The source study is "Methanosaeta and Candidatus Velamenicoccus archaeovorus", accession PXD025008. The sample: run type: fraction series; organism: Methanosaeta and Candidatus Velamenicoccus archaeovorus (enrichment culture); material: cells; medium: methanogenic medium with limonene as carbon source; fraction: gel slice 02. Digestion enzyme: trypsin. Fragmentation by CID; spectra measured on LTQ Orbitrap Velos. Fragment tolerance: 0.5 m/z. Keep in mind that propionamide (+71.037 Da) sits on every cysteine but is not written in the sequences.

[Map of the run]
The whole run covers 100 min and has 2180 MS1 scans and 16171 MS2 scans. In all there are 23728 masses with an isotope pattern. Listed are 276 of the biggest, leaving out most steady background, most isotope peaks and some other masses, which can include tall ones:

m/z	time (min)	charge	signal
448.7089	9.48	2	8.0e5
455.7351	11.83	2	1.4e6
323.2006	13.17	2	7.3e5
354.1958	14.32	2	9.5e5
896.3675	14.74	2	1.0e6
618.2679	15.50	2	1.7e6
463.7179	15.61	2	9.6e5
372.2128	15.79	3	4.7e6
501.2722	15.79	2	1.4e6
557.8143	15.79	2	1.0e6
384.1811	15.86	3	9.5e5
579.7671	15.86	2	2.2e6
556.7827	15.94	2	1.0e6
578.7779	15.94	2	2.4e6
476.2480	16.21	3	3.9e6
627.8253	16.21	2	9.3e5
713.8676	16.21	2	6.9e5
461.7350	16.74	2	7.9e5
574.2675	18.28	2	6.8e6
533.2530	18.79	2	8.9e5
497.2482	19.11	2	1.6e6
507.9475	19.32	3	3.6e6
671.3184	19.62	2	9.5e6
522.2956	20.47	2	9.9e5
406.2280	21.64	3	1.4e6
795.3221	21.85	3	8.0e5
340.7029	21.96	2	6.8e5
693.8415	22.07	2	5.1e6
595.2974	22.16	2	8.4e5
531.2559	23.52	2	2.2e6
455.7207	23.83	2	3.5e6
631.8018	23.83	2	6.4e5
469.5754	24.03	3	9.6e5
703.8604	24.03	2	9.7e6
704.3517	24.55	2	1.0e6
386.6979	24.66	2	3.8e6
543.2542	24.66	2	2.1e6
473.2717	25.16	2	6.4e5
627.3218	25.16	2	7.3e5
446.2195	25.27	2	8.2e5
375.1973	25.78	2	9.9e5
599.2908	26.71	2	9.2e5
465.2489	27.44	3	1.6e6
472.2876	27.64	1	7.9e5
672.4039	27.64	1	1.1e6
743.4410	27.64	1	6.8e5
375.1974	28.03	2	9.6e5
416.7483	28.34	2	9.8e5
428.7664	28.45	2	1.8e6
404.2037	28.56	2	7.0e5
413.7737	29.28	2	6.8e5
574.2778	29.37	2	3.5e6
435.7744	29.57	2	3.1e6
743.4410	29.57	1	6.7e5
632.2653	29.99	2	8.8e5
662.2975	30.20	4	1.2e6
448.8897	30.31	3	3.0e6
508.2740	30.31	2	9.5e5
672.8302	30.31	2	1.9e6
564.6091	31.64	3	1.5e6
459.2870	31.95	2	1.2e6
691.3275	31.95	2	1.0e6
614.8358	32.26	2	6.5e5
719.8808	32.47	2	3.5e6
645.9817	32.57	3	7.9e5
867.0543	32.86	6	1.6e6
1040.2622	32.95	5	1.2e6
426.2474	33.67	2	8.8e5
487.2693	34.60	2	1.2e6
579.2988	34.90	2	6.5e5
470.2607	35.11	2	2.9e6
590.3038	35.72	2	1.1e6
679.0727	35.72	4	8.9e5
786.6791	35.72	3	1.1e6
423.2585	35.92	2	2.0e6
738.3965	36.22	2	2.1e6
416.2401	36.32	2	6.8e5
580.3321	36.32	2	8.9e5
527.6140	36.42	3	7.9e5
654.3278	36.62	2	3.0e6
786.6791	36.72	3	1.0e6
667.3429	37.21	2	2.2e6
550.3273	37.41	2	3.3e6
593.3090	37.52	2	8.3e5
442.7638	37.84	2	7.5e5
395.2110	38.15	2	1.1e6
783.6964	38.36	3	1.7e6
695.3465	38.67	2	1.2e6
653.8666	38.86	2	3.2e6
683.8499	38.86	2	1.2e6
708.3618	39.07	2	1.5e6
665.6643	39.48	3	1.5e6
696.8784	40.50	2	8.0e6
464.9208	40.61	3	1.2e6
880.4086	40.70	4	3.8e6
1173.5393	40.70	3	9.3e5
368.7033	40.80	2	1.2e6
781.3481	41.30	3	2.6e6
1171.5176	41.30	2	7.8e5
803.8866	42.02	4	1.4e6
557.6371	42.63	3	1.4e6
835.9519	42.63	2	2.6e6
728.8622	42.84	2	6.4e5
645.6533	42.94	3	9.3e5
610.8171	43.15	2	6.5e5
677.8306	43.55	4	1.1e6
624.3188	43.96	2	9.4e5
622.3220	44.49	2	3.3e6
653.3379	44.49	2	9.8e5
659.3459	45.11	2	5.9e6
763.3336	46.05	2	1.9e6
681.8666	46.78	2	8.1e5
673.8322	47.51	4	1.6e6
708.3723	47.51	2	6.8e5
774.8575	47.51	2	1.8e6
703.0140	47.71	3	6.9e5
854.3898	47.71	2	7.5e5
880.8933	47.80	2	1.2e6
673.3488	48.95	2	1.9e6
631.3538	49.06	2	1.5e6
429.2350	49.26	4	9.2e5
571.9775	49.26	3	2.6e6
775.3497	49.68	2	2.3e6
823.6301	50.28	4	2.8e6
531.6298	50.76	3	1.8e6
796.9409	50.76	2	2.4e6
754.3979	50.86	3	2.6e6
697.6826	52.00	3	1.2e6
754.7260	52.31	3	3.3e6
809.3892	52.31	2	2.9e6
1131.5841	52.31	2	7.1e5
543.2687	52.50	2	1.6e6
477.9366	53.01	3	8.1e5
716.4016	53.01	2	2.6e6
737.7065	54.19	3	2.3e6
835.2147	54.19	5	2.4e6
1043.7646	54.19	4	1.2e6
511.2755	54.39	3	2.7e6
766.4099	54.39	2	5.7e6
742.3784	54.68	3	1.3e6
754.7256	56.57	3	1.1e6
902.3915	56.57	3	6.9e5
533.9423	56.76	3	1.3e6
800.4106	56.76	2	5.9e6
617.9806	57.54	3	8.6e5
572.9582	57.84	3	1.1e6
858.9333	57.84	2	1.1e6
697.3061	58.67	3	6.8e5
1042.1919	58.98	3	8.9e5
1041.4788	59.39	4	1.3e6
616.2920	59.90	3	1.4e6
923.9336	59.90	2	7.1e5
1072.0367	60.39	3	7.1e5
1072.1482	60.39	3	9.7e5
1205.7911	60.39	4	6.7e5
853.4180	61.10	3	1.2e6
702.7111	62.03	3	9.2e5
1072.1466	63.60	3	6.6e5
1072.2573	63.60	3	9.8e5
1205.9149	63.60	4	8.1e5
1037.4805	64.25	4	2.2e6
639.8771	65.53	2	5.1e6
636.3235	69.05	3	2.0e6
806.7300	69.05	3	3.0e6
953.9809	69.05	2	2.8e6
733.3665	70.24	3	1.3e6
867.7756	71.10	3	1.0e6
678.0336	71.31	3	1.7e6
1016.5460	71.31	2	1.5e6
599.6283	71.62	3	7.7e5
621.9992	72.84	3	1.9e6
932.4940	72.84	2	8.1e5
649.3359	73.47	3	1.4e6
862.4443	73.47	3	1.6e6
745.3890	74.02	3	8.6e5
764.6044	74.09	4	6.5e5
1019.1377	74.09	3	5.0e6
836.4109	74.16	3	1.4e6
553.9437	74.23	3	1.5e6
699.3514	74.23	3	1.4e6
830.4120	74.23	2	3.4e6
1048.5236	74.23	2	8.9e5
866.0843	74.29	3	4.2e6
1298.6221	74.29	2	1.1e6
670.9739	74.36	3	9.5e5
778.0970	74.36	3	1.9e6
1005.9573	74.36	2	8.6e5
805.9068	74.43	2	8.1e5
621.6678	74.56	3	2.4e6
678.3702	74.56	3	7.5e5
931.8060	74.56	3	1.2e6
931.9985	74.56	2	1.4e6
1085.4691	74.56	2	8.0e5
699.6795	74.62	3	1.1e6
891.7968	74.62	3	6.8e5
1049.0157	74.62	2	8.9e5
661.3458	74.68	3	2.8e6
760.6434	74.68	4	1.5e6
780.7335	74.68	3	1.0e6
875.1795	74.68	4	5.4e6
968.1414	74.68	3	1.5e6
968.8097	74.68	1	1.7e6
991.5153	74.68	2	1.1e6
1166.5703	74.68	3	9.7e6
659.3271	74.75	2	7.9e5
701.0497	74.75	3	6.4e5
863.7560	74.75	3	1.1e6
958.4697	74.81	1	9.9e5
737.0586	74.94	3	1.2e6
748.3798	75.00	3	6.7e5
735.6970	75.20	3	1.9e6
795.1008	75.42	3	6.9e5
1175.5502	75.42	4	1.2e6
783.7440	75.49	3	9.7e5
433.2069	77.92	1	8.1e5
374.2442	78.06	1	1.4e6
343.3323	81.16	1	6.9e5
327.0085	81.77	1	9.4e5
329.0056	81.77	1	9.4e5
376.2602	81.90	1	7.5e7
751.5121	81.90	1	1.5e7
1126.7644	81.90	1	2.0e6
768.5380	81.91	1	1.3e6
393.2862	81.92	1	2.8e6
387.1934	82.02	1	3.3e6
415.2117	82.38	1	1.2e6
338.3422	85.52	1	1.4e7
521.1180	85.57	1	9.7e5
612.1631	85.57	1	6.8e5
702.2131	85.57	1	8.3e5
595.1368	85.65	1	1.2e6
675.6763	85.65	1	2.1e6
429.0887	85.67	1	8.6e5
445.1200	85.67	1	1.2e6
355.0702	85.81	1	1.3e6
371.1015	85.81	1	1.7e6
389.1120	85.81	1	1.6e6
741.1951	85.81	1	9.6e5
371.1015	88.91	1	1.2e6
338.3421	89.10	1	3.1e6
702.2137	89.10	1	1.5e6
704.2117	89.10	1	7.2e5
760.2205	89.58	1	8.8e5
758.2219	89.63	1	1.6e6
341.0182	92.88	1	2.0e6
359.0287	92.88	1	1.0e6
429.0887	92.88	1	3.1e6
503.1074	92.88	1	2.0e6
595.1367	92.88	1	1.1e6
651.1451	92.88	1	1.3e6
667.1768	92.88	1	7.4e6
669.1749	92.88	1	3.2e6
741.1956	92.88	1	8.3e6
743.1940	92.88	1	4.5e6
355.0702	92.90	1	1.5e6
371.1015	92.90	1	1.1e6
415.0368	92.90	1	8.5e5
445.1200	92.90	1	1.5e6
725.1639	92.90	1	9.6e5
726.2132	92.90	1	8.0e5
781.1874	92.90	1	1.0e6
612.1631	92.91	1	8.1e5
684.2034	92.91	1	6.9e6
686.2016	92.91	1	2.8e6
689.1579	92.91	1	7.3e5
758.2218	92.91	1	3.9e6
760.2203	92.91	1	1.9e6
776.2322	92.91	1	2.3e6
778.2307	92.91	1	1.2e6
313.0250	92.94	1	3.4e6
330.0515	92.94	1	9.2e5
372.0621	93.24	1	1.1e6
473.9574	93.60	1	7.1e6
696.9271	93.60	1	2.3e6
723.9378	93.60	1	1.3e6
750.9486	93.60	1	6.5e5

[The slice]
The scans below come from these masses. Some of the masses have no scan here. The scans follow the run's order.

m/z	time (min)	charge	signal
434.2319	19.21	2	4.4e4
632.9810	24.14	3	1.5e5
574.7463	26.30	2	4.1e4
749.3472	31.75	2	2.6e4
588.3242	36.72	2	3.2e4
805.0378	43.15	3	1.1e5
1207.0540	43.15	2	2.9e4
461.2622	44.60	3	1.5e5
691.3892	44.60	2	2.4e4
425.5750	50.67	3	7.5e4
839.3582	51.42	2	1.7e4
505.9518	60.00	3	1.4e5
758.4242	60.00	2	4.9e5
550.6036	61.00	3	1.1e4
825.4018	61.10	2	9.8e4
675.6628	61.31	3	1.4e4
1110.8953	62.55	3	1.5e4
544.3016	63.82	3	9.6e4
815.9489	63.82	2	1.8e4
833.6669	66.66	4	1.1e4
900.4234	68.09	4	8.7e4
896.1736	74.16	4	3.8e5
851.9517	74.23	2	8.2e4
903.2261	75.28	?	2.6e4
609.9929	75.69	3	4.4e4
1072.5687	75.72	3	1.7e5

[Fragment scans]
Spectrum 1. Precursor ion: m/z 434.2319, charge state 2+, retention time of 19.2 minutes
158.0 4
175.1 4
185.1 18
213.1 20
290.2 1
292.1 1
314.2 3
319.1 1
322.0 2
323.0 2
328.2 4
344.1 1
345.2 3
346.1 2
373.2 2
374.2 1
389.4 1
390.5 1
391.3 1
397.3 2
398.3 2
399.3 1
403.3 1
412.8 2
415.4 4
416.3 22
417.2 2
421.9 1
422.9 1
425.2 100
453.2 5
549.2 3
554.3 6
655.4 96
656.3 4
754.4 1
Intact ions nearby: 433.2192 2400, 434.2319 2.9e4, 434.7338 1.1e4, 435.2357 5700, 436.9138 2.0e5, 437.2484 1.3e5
Assigned peaks: {"175.1": "y1", "290.2": "y2", "453.2": "y3", "554.3": "y4", "655.4": "y5", "328.2": "y5²⁺", "213.1": "b2", "314.2": "b3", "415.4": "b4", "158.0": "y1-NH3", "397.3": "b4-H2O", "185.1": "a2", "425.2": "precursor-H2O²⁺", "656.3": "y5+i"}
Potential peptides: {"LVTTYDR": 0.99}

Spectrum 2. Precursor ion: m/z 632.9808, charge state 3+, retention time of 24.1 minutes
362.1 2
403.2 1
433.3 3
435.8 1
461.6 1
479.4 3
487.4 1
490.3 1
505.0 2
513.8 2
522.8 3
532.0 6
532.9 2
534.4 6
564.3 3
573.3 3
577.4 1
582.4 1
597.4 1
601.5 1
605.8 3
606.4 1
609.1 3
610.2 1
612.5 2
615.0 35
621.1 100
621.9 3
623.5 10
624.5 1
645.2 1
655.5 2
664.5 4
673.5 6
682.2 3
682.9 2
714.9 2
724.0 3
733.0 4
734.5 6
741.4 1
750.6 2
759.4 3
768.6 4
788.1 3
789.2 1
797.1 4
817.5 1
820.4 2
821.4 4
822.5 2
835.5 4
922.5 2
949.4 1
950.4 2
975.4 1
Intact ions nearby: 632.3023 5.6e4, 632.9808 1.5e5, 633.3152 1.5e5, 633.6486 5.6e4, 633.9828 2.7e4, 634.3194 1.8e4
Assigned peaks: {"433.3": "y5", "534.4": "y6", "734.5": "y8", "835.5": "y9", "733.0": "b15²⁺", "768.6": "b16²⁺", "797.1": "b17²⁺", "655.5": "b6-H2O", "623.5": "b13-H2O²⁺"}
Potential peptides: {"FHVTTSAGSSSTTVTAGGTK": 0.99}

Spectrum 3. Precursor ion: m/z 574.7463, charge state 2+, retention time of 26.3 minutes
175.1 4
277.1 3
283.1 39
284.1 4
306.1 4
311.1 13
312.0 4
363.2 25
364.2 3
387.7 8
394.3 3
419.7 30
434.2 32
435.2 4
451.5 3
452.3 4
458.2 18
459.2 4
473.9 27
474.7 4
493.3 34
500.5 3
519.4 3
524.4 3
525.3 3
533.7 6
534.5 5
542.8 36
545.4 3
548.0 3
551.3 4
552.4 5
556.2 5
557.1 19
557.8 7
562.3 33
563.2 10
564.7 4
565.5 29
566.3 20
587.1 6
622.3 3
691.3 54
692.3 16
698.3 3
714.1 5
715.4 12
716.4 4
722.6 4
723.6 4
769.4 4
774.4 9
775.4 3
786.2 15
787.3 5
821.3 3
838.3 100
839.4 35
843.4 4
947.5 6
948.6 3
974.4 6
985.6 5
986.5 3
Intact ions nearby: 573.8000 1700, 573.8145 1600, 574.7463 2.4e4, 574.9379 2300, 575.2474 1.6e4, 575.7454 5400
Assigned peaks: {"175.1": "y1", "306.1": "y2", "363.2": "y3", "434.2": "y4", "562.3": "y5", "691.3": "y6", "838.3": "y7", "419.7": "y7²⁺", "493.3": "y8²⁺", "311.1": "b2", "458.2": "b3", "587.1": "b4", "715.4": "b5", "786.2": "b6", "843.4": "b7", "974.4": "b8", "821.3": "y7-NH3", "698.3": "b5-NH3", "283.1": "a2", "565.5": "precursor-H2O²⁺", "364.2": "y3+i", "435.2": "y4+i", "459.2": "b3+i", "563.2": "y5+i", "692.3": "y6+i", "716.4": "b5+i", "787.3": "b6+i", "839.4": "y7+i"}
Potential peptides: {"YFM[Oxidation]EQAGMR": 0.99}

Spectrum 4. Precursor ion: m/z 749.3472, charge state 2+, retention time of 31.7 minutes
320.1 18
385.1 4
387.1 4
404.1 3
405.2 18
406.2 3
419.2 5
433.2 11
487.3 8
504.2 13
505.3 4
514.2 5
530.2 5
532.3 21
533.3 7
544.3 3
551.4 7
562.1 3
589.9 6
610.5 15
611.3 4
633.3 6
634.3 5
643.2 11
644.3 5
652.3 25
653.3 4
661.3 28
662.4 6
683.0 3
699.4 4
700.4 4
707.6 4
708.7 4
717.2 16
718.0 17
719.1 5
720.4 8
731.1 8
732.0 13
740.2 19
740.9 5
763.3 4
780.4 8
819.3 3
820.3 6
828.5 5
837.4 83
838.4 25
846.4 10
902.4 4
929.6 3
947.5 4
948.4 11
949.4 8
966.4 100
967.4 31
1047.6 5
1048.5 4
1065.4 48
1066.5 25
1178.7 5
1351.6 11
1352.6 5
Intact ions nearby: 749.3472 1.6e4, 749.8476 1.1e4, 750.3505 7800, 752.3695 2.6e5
Assigned peaks: {"404.1": "y3", "652.3": "y5", "780.4": "y6", "837.4": "y7", "419.2": "y7²⁺", "966.4": "y8", "1065.4": "y9", "1178.7": "y10", "589.9": "y10²⁺", "320.1": "b3", "433.2": "b4", "532.3": "b5", "661.3": "b6", "846.4": "b8", "947.5": "b9", "1351.6": "b12", "387.1": "y3-NH3", "763.3": "y6-NH3", "819.3": "y7-H2O", "820.3": "y7-NH3", "948.4": "y8-H2O", "514.2": "b5-H2O", "643.2": "b6-H2O", "828.5": "b8-H2O", "405.2": "a4", "504.2": "a5", "633.3": "a6", "740.2": "precursor-H2O²⁺", "644.3": "b6-H2O+i", "653.3": "y5+i", "662.4": "b6+i", "838.4": "y7+i", "949.4": "y8-H2O+i", "967.4": "y8+i", "1066.5": "y9+i", "1352.6": "b12+i"}
Potential peptides: {"FGDIVEGQTM[Oxidation]QEK": 0.99}

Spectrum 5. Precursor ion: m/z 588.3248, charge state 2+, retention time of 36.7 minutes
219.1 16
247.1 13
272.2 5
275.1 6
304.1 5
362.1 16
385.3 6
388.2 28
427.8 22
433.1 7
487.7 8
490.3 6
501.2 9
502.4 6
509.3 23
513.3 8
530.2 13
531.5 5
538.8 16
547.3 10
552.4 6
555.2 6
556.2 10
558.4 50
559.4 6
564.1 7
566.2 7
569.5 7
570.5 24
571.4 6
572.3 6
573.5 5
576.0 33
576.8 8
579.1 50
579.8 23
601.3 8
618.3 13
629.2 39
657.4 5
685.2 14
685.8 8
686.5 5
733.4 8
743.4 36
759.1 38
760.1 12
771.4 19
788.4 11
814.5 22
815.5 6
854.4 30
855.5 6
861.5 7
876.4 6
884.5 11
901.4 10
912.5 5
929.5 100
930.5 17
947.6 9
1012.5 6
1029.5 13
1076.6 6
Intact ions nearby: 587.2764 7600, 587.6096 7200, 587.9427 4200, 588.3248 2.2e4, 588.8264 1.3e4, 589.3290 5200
Assigned peaks: {"275.1": "y2", "388.2": "y3", "501.2": "y4", "558.4": "y5", "743.4": "y7", "814.5": "y8", "929.5": "y9", "1076.6": "y10", "538.8": "y10²⁺", "247.1": "b2", "362.1": "b3", "433.1": "b4", "547.3": "b5", "618.3": "b6", "788.4": "b8", "901.4": "b9", "1029.5": "b10", "912.5": "y9-NH3", "530.2": "b5-NH3", "601.3": "b6-NH3", "657.4": "b7-H2O", "771.4": "b8-NH3", "884.5": "b9-NH3", "1012.5": "b10-NH3", "219.1": "a2", "579.1": "precursor-H2O²⁺", "559.4": "y5+i", "815.5": "y8+i", "930.5": "y9+i"}
Potential peptides: {"VFDANAGIIQK": 0.99}

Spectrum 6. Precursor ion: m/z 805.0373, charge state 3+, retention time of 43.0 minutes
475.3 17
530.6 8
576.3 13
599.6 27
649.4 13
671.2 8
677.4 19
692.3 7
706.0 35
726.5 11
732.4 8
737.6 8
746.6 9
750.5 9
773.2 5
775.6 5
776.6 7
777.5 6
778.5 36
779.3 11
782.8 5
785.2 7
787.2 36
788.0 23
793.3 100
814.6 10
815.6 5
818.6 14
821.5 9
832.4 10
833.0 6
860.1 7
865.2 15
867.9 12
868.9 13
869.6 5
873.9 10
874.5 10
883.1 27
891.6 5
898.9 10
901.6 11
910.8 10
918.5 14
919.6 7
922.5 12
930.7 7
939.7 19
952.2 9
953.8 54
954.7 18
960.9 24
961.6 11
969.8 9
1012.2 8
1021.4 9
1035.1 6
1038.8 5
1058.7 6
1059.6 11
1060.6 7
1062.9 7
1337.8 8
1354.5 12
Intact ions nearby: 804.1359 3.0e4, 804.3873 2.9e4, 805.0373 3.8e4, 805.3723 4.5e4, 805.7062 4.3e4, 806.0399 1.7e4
Assigned peaks: {"475.3": "y4", "576.3": "y5", "677.4": "y6", "778.5": "y7", "891.6": "y8", "1059.6": "y10", "746.6": "y14²⁺", "832.4": "y16²⁺", "883.1": "y17²⁺", "939.7": "y18²⁺", "649.4": "b6", "750.5": "b7", "821.5": "b8", "922.5": "b9", "1354.5": "b13", "726.5": "b14²⁺", "818.6": "b16²⁺", "868.9": "b17²⁺", "737.6": "y14-H2O²⁺", "1012.2": "y19-H2O²⁺", "732.4": "b7-H2O", "860.1": "b17-H2O²⁺", "779.3": "y7+i", "1060.6": "y10+i"}
Potential peptides: {"AETAYITATDDSDPALTTTGQDR": 0.99}

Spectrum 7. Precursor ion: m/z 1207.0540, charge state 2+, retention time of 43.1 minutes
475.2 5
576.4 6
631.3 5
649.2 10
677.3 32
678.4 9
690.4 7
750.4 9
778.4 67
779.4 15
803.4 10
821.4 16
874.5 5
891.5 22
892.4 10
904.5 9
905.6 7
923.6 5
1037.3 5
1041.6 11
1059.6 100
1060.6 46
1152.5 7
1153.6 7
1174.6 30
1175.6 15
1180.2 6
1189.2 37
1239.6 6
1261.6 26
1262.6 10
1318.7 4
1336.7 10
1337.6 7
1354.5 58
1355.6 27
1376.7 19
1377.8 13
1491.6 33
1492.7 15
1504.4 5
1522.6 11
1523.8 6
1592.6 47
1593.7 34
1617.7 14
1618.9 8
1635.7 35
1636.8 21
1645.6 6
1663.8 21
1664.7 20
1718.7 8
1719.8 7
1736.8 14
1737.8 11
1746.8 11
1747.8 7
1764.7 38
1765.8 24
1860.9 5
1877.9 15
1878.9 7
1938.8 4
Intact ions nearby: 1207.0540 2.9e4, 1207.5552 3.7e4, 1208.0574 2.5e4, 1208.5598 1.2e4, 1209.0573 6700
Same neutral mass as scan 6, in a different charge state and at about the same time. Shared peaks include scan 6's b8, b13, y4, y5, y6, y7, y8 and y10.
Assigned peaks: {"475.2": "y4", "576.4": "y5", "677.3": "y6", "778.4": "y7", "891.5": "y8", "1059.6": "y10", "1174.6": "y11", "1261.6": "y12", "1376.7": "y13", "1491.6": "y14", "1592.6": "y15", "1663.8": "y16", "1764.7": "y17", "1877.9": "y18", "649.2": "b6", "750.4": "b7", "821.4": "b8", "1037.3": "b10", "1152.5": "b11", "1239.6": "b12", "1354.5": "b13", "1522.6": "b15", "1635.7": "b16", "1736.8": "b17", "1938.8": "b19", "1041.6": "y10-H2O", "1645.6": "y16-H2O", "1746.8": "y17-H2O", "1860.9": "y18-NH3", "803.4": "b8-H2O", "904.5": "b9-H2O", "1336.7": "b13-H2O", "1617.7": "b16-H2O", "1718.7": "b17-H2O", "678.4": "y6+i", "779.4": "y7+i", "892.4": "y8+i", "1060.6": "y10+i", "1175.6": "y11+i", "1262.6": "y12+i", "1337.6": "b13-H2O+i", "1355.6": "b13+i", "1377.8": "y13+i", "1492.7": "y14+i", "1523.8": "b15+i", "1593.7": "y15+i", "1618.9": "b16-H2O+i", "1636.8": "b16+i", "1664.7": "y16+i", "1719.8": "b17-H2O+i", "1737.8": "b17+i", "1765.8": "y17+i", "1878.9": "y18+i"}
Potential peptides: {"AETAYITATDDSDPALTTTGQDR": 0.99}

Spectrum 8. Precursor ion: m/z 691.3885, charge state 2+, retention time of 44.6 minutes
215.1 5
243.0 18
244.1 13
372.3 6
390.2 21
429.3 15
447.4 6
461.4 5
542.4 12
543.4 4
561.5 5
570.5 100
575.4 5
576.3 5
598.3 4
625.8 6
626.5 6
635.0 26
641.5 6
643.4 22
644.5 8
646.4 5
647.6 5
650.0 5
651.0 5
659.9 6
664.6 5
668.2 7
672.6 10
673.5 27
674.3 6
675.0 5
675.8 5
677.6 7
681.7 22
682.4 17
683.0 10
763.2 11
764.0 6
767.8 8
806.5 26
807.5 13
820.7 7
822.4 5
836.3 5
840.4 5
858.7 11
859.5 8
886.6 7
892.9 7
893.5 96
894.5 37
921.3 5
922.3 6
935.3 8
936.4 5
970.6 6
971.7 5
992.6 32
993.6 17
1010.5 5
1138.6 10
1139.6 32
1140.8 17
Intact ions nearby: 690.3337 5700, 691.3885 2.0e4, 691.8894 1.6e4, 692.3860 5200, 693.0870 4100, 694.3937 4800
Assigned peaks: {"429.3": "y4", "542.4": "y5", "643.4": "y6", "806.5": "y7", "893.5": "y8", "447.4": "y8²⁺", "992.6": "y9", "1139.6": "y10", "570.5": "y10²⁺", "635.0": "y11²⁺", "243.0": "b2", "390.2": "b3", "576.3": "b5", "840.4": "b7", "1010.5": "b9", "1138.6": "b10", "822.4": "b7-H2O", "215.1": "a2", "461.4": "a4", "682.4": "precursor-H2O²⁺", "543.4": "y5+i", "644.5": "y6+i", "807.5": "y7+i", "894.5": "y8+i", "993.6": "y9+i", "1140.8": "y10+i"}
Potential peptides: {"LEFVSYTLGKPK": 0.99}

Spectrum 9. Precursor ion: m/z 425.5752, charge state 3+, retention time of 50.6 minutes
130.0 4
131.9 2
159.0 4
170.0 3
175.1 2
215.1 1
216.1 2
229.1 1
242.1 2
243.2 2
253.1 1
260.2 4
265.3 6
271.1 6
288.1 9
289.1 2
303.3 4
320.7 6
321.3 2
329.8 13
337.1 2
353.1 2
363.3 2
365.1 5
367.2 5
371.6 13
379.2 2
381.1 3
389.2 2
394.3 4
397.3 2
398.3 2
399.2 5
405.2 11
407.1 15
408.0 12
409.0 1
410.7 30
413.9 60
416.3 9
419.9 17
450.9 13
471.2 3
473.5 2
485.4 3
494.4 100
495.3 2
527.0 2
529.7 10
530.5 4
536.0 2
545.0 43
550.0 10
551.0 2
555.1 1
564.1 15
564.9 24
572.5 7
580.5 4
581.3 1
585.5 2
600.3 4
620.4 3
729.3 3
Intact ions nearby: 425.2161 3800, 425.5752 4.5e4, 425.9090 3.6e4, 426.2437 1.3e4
Assigned peaks: {"303.3": "y2", "416.3": "y3", "329.8": "y5²⁺", "394.3": "y6²⁺", "450.9": "y7²⁺", "494.4": "y8²⁺", "545.0": "y9²⁺", "288.1": "b2", "399.2": "y3-NH3", "260.2": "a2", "419.9": "precursor-H2O³⁺"}
Potential peptides: {"WTSIEEIIKR": 0.99}

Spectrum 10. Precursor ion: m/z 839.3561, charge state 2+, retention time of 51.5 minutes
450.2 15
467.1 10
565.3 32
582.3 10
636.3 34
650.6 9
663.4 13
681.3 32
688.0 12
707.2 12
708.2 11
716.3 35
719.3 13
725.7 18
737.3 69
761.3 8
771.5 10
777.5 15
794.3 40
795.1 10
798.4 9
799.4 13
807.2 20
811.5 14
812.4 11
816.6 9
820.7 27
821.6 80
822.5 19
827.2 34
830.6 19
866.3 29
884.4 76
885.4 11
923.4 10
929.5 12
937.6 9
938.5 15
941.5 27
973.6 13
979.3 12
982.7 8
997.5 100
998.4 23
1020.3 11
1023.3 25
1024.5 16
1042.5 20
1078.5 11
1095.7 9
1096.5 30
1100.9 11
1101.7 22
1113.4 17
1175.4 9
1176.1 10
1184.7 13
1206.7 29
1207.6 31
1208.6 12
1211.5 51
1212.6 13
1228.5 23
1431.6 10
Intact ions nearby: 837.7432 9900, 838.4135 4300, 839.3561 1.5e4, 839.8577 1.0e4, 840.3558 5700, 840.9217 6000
Assigned peaks: {"450.2": "y4", "565.3": "y5", "636.3": "y6", "737.3": "y7", "884.4": "y8", "997.5": "y9", "1096.5": "y10", "1211.5": "y11", "688.0": "y12²⁺", "1431.6": "y13", "716.3": "y13²⁺", "467.1": "b4", "582.3": "b5", "681.3": "b6", "794.3": "b7", "1042.5": "b9", "1113.4": "b10", "1228.5": "b11", "719.3": "y7-H2O", "1078.5": "y10-H2O", "923.4": "b8-H2O", "830.6": "precursor-H2O²⁺", "795.1": "b7+i", "885.4": "y8+i", "998.4": "y9+i", "1212.6": "y11+i"}
Potential peptides: {"DMGYDVLM[Oxidation]TADSTSR": 0.99}

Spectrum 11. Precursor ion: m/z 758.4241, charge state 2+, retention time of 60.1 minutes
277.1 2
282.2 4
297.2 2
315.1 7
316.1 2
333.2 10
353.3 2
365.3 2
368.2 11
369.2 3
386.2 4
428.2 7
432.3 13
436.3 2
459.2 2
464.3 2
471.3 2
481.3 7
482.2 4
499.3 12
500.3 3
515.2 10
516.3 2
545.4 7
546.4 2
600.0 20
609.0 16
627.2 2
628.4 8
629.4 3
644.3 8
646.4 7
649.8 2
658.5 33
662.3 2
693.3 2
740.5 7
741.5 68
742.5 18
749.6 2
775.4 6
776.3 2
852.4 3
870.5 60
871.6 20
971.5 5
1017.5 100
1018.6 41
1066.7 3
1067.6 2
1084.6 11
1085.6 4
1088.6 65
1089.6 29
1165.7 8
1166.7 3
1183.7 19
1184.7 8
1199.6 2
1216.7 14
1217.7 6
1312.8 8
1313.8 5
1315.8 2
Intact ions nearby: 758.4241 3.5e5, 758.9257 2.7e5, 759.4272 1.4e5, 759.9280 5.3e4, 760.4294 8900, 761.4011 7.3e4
Assigned peaks: {"333.2": "y3", "432.3": "y4", "545.4": "y5", "644.3": "y6", "741.5": "y7", "870.5": "y8", "1017.5": "y9", "1088.6": "y10", "1216.7": "y11", "609.0": "y11²⁺", "1315.8": "y12", "658.5": "y12²⁺", "428.2": "b4", "499.3": "b5", "646.4": "b6", "775.4": "b7", "971.5": "b9", "1084.6": "b10", "1183.7": "b11", "1312.8": "b12", "315.1": "y3-H2O", "1199.6": "y11-NH3", "600.0": "y11-H2O²⁺", "282.2": "b3-H2O", "481.3": "b5-H2O", "628.4": "b6-H2O", "1066.7": "b10-H2O", "1165.7": "b11-H2O", "471.3": "a5", "500.3": "b5+i", "546.4": "y5+i", "742.5": "y7+i", "776.3": "b7+i", "871.6": "y8+i", "1018.6": "y9+i", "1085.6": "b10+i", "1089.6": "y10+i", "1184.7": "b11+i", "1217.7": "y11+i", "1313.8": "b12+i"}
Potential peptides: {"LSVQAFEPVLVEGK": 0.99}

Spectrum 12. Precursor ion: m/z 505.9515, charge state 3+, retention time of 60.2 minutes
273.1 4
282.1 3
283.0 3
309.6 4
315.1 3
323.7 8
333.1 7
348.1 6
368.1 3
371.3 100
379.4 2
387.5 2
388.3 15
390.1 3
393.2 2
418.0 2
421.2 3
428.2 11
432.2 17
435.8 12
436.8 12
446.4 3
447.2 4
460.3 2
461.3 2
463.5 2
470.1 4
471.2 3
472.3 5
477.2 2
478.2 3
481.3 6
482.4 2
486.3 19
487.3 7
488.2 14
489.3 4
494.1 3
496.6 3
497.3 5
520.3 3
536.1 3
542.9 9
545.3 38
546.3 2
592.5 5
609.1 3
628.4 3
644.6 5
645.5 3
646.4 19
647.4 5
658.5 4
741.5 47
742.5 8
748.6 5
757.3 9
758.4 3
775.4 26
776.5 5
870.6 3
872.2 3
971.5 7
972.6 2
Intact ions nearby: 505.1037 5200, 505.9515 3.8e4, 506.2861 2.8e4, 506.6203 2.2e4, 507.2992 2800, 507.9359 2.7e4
The same neutral mass as scan 11, in a different charge state and at about the same time. Recurring here: scan 11's b4, b6, b7, b9, y3, y4, y5 and y7.
Assigned peaks: {"333.1": "y3", "432.2": "y4", "545.3": "y5", "741.5": "y7", "371.3": "y7²⁺", "435.8": "y8²⁺", "428.2": "b4", "646.4": "b6", "775.4": "b7", "388.3": "b7²⁺", "436.8": "b8²⁺", "971.5": "b9", "486.3": "b9²⁺", "542.9": "b10²⁺", "315.1": "y3-H2O", "481.3": "b5-H2O", "757.3": "b7-H2O", "482.4": "b5-H2O+i", "546.3": "y5+i", "647.4": "b6+i", "742.5": "y7+i", "776.5": "b7+i", "972.6": "b9+i"}
Potential peptides: {"LSVQAFEPVLVEGK": 0.99}

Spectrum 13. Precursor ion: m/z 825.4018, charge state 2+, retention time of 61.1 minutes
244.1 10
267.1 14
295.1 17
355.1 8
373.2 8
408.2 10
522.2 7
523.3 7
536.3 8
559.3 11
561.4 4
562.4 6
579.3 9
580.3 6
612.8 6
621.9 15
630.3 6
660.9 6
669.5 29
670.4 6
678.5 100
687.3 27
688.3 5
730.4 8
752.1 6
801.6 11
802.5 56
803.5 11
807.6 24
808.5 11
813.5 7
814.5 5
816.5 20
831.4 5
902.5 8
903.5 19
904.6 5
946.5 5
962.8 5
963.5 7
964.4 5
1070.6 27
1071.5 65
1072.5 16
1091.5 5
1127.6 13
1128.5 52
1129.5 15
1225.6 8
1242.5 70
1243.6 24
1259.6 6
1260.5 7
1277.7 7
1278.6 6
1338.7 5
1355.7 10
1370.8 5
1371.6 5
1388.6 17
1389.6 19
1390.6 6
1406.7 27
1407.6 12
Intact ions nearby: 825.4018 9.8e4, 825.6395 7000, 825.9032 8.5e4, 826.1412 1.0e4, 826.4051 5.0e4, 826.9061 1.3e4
Assigned peaks: {"244.1": "y2", "373.2": "y3", "559.3": "y4", "630.3": "y5", "687.3": "y6", "802.5": "y7", "903.5": "y8", "1071.5": "y10", "536.3": "y10²⁺", "1128.5": "y11", "1242.5": "y12", "621.9": "y12²⁺", "1355.7": "y13", "678.5": "y13²⁺", "752.1": "y14²⁺", "295.1": "b2", "408.2": "b3", "522.2": "b4", "579.3": "b5", "963.5": "b9", "1091.5": "b11", "1277.7": "b12", "1406.7": "b13", "355.1": "y3-H2O", "1225.6": "y12-NH3", "612.8": "y12-H2O²⁺", "1338.7": "y13-NH3", "561.4": "b5-H2O", "562.4": "b5-NH3", "730.4": "b7-NH3", "831.4": "b8-NH3", "946.5": "b9-NH3", "1259.6": "b12-H2O", "1260.5": "b12-NH3", "1388.6": "b13-H2O", "1389.6": "b13-NH3", "267.1": "a2", "816.5": "precursor-H2O²⁺", "688.3": "y6+i", "803.5": "y7+i", "904.6": "y8+i", "964.4": "b9+i", "1072.5": "y10+i", "1129.5": "y11+i", "1243.6": "y12+i", "1278.6": "b12+i", "1390.6": "b13-NH3+i", "1407.6": "b13+i"}
Potential peptides: {"FFLNGPATN[Deamidated]GAWEPK": 0.95}

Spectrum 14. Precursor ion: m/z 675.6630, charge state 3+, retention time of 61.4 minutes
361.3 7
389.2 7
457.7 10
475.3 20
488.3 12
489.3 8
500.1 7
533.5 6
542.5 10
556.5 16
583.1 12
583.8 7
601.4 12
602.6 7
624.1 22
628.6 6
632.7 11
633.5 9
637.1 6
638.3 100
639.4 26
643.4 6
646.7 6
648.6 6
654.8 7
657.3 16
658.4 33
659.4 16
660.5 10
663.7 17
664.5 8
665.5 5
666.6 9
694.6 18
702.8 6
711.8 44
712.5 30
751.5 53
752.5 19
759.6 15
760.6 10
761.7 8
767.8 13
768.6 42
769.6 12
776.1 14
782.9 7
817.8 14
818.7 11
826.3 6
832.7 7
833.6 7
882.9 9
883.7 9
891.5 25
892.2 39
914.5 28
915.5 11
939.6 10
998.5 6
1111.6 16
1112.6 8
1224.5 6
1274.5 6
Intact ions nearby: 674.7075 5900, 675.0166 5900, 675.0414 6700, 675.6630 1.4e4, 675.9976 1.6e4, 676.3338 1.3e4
Assigned peaks: {"361.3": "y2", "475.3": "y3", "638.3": "y4", "751.5": "y5", "914.5": "y6", "892.2": "y13²⁺", "998.5": "b8", "1111.6": "b9", "556.5": "b9²⁺", "1274.5": "b10", "694.6": "b11²⁺", "776.1": "b12²⁺", "639.4": "y4+i", "752.5": "y5+i", "915.5": "y6+i", "1112.6": "b9+i"}
Potential peptides: {"LEKYEGYDLYLYNWR": 0.99}

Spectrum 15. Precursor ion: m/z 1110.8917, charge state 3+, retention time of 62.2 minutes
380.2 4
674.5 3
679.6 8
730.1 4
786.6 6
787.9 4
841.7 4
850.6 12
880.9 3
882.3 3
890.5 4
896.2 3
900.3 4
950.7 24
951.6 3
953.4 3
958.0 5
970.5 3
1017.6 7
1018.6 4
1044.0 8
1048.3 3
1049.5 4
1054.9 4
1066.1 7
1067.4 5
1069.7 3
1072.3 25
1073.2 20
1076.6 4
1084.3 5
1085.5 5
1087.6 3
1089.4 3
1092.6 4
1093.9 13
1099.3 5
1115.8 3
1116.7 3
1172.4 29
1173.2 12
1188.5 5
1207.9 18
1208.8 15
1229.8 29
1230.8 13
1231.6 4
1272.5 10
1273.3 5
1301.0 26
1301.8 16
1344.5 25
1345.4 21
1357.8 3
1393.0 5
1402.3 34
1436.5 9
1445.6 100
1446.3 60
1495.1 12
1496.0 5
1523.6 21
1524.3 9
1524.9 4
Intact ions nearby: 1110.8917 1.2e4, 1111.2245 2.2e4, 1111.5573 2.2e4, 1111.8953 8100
Assigned peaks: {"674.5": "y6", "1017.6": "y9", "1229.8": "y11", "1357.8": "y12", "679.6": "y12²⁺", "730.1": "y13²⁺", "786.6": "y14²⁺", "850.6": "y15²⁺", "950.7": "y17²⁺", "1072.3": "y19²⁺", "1115.8": "y20²⁺", "1172.4": "y21²⁺", "1207.9": "y22²⁺", "1272.5": "y23²⁺", "1301.0": "y24²⁺", "1344.5": "y25²⁺", "1445.6": "y27²⁺", "1495.1": "y28²⁺", "1523.6": "y29²⁺", "1188.5": "b13", "1436.5": "y27-H2O²⁺", "970.5": "b11-H2O", "1018.6": "y9+i", "1230.8": "y11+i"}
Potential peptides: {"NGNGVSDSGEALSGWTVQITKPDQSQVSVLTR": 0.99}

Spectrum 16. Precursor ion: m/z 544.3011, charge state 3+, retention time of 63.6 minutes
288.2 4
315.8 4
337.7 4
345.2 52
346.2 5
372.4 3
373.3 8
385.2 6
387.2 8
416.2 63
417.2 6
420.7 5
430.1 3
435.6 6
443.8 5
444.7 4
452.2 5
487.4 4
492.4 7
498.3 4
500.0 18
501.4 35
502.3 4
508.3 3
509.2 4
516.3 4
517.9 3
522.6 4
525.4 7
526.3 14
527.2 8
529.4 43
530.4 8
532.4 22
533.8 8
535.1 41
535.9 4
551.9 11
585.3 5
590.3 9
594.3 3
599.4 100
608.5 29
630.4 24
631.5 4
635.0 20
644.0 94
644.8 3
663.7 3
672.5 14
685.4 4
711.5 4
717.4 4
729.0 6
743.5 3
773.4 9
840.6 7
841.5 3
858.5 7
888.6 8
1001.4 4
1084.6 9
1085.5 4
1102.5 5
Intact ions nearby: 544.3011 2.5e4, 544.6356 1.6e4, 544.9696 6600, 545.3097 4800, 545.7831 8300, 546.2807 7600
Assigned peaks: {"288.2": "y2", "345.2": "y3", "416.2": "y4", "529.4": "y5", "630.4": "y6", "743.5": "y7", "372.4": "y7²⁺", "858.5": "y8", "337.7": "b6²⁺", "773.4": "b7", "387.2": "b7²⁺", "888.6": "b8", "1001.4": "b9", "501.4": "b9²⁺", "1102.5": "b10", "551.9": "b10²⁺", "608.5": "b11²⁺", "644.0": "b12²⁺", "672.5": "b13²⁺", "729.0": "b14²⁺", "840.6": "y8-H2O", "1084.6": "b10-H2O", "599.4": "b11-H2O²⁺", "635.0": "b12-H2O²⁺", "417.2": "y4+i", "530.4": "y5+i", "631.5": "y6+i", "841.5": "y8-H2O+i"}
Potential peptides: {"DGTRFPVDLTIAGIR": 0.99}

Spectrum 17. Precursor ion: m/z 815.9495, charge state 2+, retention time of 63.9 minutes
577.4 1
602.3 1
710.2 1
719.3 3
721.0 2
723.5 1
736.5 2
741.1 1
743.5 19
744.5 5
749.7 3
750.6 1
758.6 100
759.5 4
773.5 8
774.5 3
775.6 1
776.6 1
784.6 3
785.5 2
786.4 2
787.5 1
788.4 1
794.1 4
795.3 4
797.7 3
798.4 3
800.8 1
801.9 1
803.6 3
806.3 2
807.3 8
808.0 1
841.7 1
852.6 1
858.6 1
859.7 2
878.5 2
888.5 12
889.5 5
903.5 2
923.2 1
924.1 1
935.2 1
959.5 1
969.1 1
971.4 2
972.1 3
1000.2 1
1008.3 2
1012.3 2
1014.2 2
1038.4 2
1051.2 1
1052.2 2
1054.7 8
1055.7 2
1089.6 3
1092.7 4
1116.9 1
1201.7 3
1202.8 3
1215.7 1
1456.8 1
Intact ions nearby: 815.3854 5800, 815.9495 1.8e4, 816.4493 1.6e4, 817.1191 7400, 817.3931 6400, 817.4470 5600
Same neutral mass as scan 16, at another charge and at about the same time. Recurring here: that scan's b7, b8 and y7.
Assigned peaks: {"743.5": "y7", "1054.7": "y10", "1201.7": "y11", "758.6": "y14²⁺", "773.5": "b7", "888.5": "b8", "744.5": "y7+i", "774.5": "b7+i", "889.5": "b8+i", "1055.7": "y10+i"}
Potential peptides: {"DGTRFPVDLTIAGIR": 0.99}

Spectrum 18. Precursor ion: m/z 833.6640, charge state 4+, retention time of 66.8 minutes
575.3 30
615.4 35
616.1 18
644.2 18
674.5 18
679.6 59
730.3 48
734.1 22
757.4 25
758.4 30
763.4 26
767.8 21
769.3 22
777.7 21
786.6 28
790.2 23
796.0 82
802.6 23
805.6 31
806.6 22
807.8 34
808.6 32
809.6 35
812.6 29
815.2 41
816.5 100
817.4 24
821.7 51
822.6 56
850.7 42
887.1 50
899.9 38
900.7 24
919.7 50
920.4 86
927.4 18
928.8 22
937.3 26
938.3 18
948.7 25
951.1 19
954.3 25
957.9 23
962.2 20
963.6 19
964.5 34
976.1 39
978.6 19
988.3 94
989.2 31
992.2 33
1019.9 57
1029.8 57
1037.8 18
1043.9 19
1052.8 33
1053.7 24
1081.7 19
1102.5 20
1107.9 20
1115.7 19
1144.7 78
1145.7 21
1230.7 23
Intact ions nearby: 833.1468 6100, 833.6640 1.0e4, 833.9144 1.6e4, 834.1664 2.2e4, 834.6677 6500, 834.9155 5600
Assigned peaks: {"575.3": "y5", "674.5": "y6", "802.6": "y7", "786.6": "y14²⁺", "899.9": "y16²⁺", "1043.9": "y18²⁺", "805.6": "y22³⁺", "1102.5": "b12", "937.3": "b19²⁺", "988.3": "b20²⁺", "1115.7": "y20²⁺ or y10-NH3"}
Potential peptides: {"NGN[Deamidated]GVSDSGEALSGWTVQITKPDQSQVSVLTR": 0.35, "N[Deamidated]GNGVSDSGEALSGWTVQITKPDQSQVSVLTR": 0.35}

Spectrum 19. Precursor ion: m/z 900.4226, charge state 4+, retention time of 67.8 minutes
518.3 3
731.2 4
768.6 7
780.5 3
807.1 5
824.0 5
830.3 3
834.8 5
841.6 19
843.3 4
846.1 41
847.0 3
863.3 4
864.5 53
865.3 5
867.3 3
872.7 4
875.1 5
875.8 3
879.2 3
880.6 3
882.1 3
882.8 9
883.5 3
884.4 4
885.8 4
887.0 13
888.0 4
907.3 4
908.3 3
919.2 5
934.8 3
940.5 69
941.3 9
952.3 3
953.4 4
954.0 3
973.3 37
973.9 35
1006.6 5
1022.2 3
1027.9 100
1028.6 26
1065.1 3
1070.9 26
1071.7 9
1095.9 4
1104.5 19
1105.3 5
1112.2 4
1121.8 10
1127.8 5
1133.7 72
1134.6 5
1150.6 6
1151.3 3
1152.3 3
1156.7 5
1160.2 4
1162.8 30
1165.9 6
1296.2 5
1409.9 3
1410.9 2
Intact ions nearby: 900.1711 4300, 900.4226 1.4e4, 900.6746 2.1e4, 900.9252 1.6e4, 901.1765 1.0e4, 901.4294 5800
Assigned peaks: {"864.5": "y21³⁺", "940.5": "y23³⁺", "973.3": "y24³⁺", "1027.9": "y25³⁺", "1070.9": "y26³⁺", "1104.5": "y27³⁺", "518.3": "b5", "780.5": "b7"}
Potential peptides: {"LSSTEYVVEGDDLHFVNNPAM[Oxidation]QQFWDDIRR via the M+1 peak": 0.30, "LSSTEYVVEGDDLHFVNN[Deamidated]PAM[Oxidation]QQFWDDIRR": 0.20, "LSSTEYVVEGDDLHFVN[Deamidated]NPAM[Oxidation]QQFWDDIRR": 0.20}

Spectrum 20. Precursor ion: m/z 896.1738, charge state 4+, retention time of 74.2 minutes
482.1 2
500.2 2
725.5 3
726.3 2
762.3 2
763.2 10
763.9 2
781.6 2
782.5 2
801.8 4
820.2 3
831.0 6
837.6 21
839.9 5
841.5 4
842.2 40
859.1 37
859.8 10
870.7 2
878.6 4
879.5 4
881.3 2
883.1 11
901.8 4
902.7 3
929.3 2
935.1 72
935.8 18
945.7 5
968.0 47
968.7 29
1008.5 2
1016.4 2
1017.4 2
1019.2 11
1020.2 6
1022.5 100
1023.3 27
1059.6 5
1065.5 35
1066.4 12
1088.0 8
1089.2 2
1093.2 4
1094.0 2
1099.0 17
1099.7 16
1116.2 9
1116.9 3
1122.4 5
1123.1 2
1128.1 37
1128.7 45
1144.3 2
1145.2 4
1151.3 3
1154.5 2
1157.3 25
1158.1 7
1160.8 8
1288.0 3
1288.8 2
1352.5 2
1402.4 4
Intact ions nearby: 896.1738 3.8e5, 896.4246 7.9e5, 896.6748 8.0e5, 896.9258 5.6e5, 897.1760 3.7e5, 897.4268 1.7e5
Assigned peaks: {"945.7": "y15²⁺", "1019.2": "y16²⁺", "1144.3": "y18²⁺", "763.2": "y18³⁺", "859.1": "y21³⁺", "935.1": "y23³⁺", "968.0": "y24³⁺", "1022.5": "y25³⁺", "1099.0": "y27³⁺", "1128.1": "y28³⁺", "1157.3": "y29³⁺", "1008.5": "b9", "1065.5": "b10", "762.3": "b7-H2O", "1066.4": "b10+i"}
Potential peptides: {"LSSTEYVVEGDDLHFVNNPAMQQFWDDIRR": 0.99}

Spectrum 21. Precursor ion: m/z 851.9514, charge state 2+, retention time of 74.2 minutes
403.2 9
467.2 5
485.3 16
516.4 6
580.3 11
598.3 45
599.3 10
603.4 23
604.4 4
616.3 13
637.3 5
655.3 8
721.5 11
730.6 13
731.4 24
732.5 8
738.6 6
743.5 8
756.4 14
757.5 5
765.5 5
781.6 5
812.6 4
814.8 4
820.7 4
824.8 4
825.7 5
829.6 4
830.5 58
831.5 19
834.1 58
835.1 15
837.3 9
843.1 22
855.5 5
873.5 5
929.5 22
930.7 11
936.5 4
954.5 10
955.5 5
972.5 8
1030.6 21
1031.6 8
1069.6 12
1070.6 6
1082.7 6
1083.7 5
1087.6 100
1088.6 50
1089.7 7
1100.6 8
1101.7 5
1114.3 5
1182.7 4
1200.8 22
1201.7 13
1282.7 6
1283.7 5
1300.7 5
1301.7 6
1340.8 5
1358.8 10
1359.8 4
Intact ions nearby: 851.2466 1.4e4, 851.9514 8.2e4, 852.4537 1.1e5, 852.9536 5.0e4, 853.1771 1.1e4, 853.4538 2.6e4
Assigned peaks: {"403.2": "y3", "516.4": "y4", "603.4": "y5", "731.4": "y6", "830.5": "y7", "929.5": "y8", "1030.6": "y9", "1087.6": "y10", "1200.8": "y11", "1301.7": "y12", "1358.8": "y13", "730.6": "y14²⁺", "616.3": "b7", "873.5": "b10", "972.5": "b11", "1100.6": "b12", "1300.7": "b14", "1069.6": "y10-H2O", "1182.7": "y11-H2O", "1340.8": "y13-H2O", "721.5": "y14-H2O²⁺", "485.3": "b6-H2O", "598.3": "b7-H2O", "655.3": "b8-H2O", "756.4": "b9-H2O", "855.5": "b10-H2O", "954.5": "b11-H2O", "1082.7": "b12-H2O", "1282.7": "b14-H2O", "843.1": "precursor-H2O²⁺", "604.4": "y5+i", "732.5": "y6+i", "757.5": "b9-H2O+i", "831.5": "y7+i", "930.7": "y8+i", "1031.6": "y9+i", "1088.6": "y10+i", "1101.7": "b12+i", "1201.7": "y11+i", "1359.8": "y13+i"}
Potential peptides: {"N[Deamidated]GATGTIGTVVQSLVER": 0.95}

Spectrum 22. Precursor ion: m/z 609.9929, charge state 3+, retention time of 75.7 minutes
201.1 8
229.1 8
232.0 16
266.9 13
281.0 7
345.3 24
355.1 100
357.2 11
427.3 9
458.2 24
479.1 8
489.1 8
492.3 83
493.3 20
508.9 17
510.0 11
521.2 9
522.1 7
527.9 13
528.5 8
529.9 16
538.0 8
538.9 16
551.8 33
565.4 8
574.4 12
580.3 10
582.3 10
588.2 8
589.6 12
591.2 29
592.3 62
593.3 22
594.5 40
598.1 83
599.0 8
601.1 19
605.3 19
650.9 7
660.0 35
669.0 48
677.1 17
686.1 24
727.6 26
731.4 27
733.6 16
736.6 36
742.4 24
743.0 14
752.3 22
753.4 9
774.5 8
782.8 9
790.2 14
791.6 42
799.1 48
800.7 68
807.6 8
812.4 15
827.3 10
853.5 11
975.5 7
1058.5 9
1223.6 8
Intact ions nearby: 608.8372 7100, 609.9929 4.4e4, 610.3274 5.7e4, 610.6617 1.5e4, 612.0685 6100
Assigned peaks: {"232.0": "y2", "345.3": "y3", "492.3": "y4", "605.3": "y5", "752.3": "y6", "853.5": "y7", "427.3": "y7²⁺", "508.9": "y8²⁺", "686.1": "y12²⁺", "736.6": "y13²⁺", "800.7": "y14²⁺", "229.1": "b2", "357.2": "b3", "458.2": "b4", "812.4": "b8", "975.5": "b9", "538.9": "b10²⁺", "1223.6": "b11", "669.0": "b12²⁺", "742.4": "b13²⁺", "799.1": "b14²⁺", "827.3": "b15²⁺", "479.1": "b9-H2O²⁺", "1058.5": "b10-H2O", "529.9": "b10-H2O²⁺", "660.0": "b12-H2O²⁺", "733.6": "b13-H2O²⁺", "201.1": "a2", "493.3": "y4+i", "753.4": "y6+i"}
Potential peptides: {"DIQTPVSAYTFLFLGR": 0.99}

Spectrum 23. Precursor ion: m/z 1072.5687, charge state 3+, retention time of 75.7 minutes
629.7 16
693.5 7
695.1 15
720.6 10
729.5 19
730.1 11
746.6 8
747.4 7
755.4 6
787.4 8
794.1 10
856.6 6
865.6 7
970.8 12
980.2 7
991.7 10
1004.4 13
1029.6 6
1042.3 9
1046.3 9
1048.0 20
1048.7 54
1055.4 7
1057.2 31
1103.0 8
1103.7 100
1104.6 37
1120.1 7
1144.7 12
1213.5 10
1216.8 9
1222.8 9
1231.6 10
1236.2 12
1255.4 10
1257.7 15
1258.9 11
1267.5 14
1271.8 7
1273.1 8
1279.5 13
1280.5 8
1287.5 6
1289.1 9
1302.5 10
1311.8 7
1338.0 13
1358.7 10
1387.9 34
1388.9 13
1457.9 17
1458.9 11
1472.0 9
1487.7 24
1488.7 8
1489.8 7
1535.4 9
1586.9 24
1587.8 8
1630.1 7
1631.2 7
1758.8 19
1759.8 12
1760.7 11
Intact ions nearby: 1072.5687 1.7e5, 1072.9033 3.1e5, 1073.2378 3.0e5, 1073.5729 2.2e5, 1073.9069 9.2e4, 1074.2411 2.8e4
Assigned peaks: {"746.6": "y7", "1103.7": "y10", "1216.8": "y11", "1457.9": "y14", "787.4": "y15²⁺", "1630.1": "y16", "980.2": "y19²⁺", "1231.6": "y23²⁺", "1289.1": "y24²⁺", "755.4": "b7", "1144.7": "b10", "1257.7": "b11", "695.1": "b12²⁺", "1487.7": "b13", "1586.9": "b14", "794.1": "b14²⁺", "1758.8": "b16", "1057.2": "b20²⁺", "1279.5": "b24²⁺", "1358.7": "b26²⁺", "1535.4": "b29²⁺", "991.7": "b19-H2O²⁺", "729.5": "y7-NH3 or y14²⁺", "1104.6": "y10+i", "1488.7": "b13+i", "1587.8": "b14+i", "1631.2": "y16+i", "1759.8": "b16+i"}
Potential peptides: {"VAELNLDPEYLMVVGDPGSIPFISTGLIQK": 0.90}

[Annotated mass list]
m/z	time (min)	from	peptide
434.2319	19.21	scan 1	LVTTYDR
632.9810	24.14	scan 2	FHVTTSAGSSSTTVTAGGTK
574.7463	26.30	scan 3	YFM[Oxidation]EQAGMR
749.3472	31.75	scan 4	FGDIVEGQTM[Oxidation]QEK
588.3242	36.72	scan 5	VFDANAGIIQK
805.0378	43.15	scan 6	AETAYITATDDSDPALTTTGQDR
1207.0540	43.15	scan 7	AETAYITATDDSDPALTTTGQDR
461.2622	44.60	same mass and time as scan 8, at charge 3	LEFVSYTLGKPK
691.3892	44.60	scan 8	LEFVSYTLGKPK
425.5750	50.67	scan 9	WTSIEEIIKR
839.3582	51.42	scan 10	DMGYDVLM[Oxidation]TADSTSR
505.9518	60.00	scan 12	LSVQAFEPVLVEGK
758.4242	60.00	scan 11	LSVQAFEPVLVEGK
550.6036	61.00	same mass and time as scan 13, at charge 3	FFLNGPATN[Deamidated]GAWEPK
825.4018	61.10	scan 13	FFLNGPATN[Deamidated]GAWEPK
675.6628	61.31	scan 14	LEKYEGYDLYLYNWR
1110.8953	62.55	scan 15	NGNGVSDSGEALSGWTVQITKPDQSQVSVLTR
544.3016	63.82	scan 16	DGTRFPVDLTIAGIR
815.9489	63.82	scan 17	DGTRFPVDLTIAGIR
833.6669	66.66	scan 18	NGN[Deamidated]GVSDSGEALSGWTVQITKPDQSQVSVLTR (only a guess)
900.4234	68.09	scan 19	LSSTEYVVEGDDLHFVNNPAM[Oxidation]QQFWDDIRR via the M+1 peak (only a guess)
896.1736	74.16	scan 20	LSSTEYVVEGDDLHFVNNPAMQQFWDDIRR
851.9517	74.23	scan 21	N[Deamidated]GATGTIGTVVQSLVER
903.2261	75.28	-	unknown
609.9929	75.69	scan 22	DIQTPVSAYTFLFLGR
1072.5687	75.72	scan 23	VAELNLDPEYLMVVGDPGSIPFISTGLIQK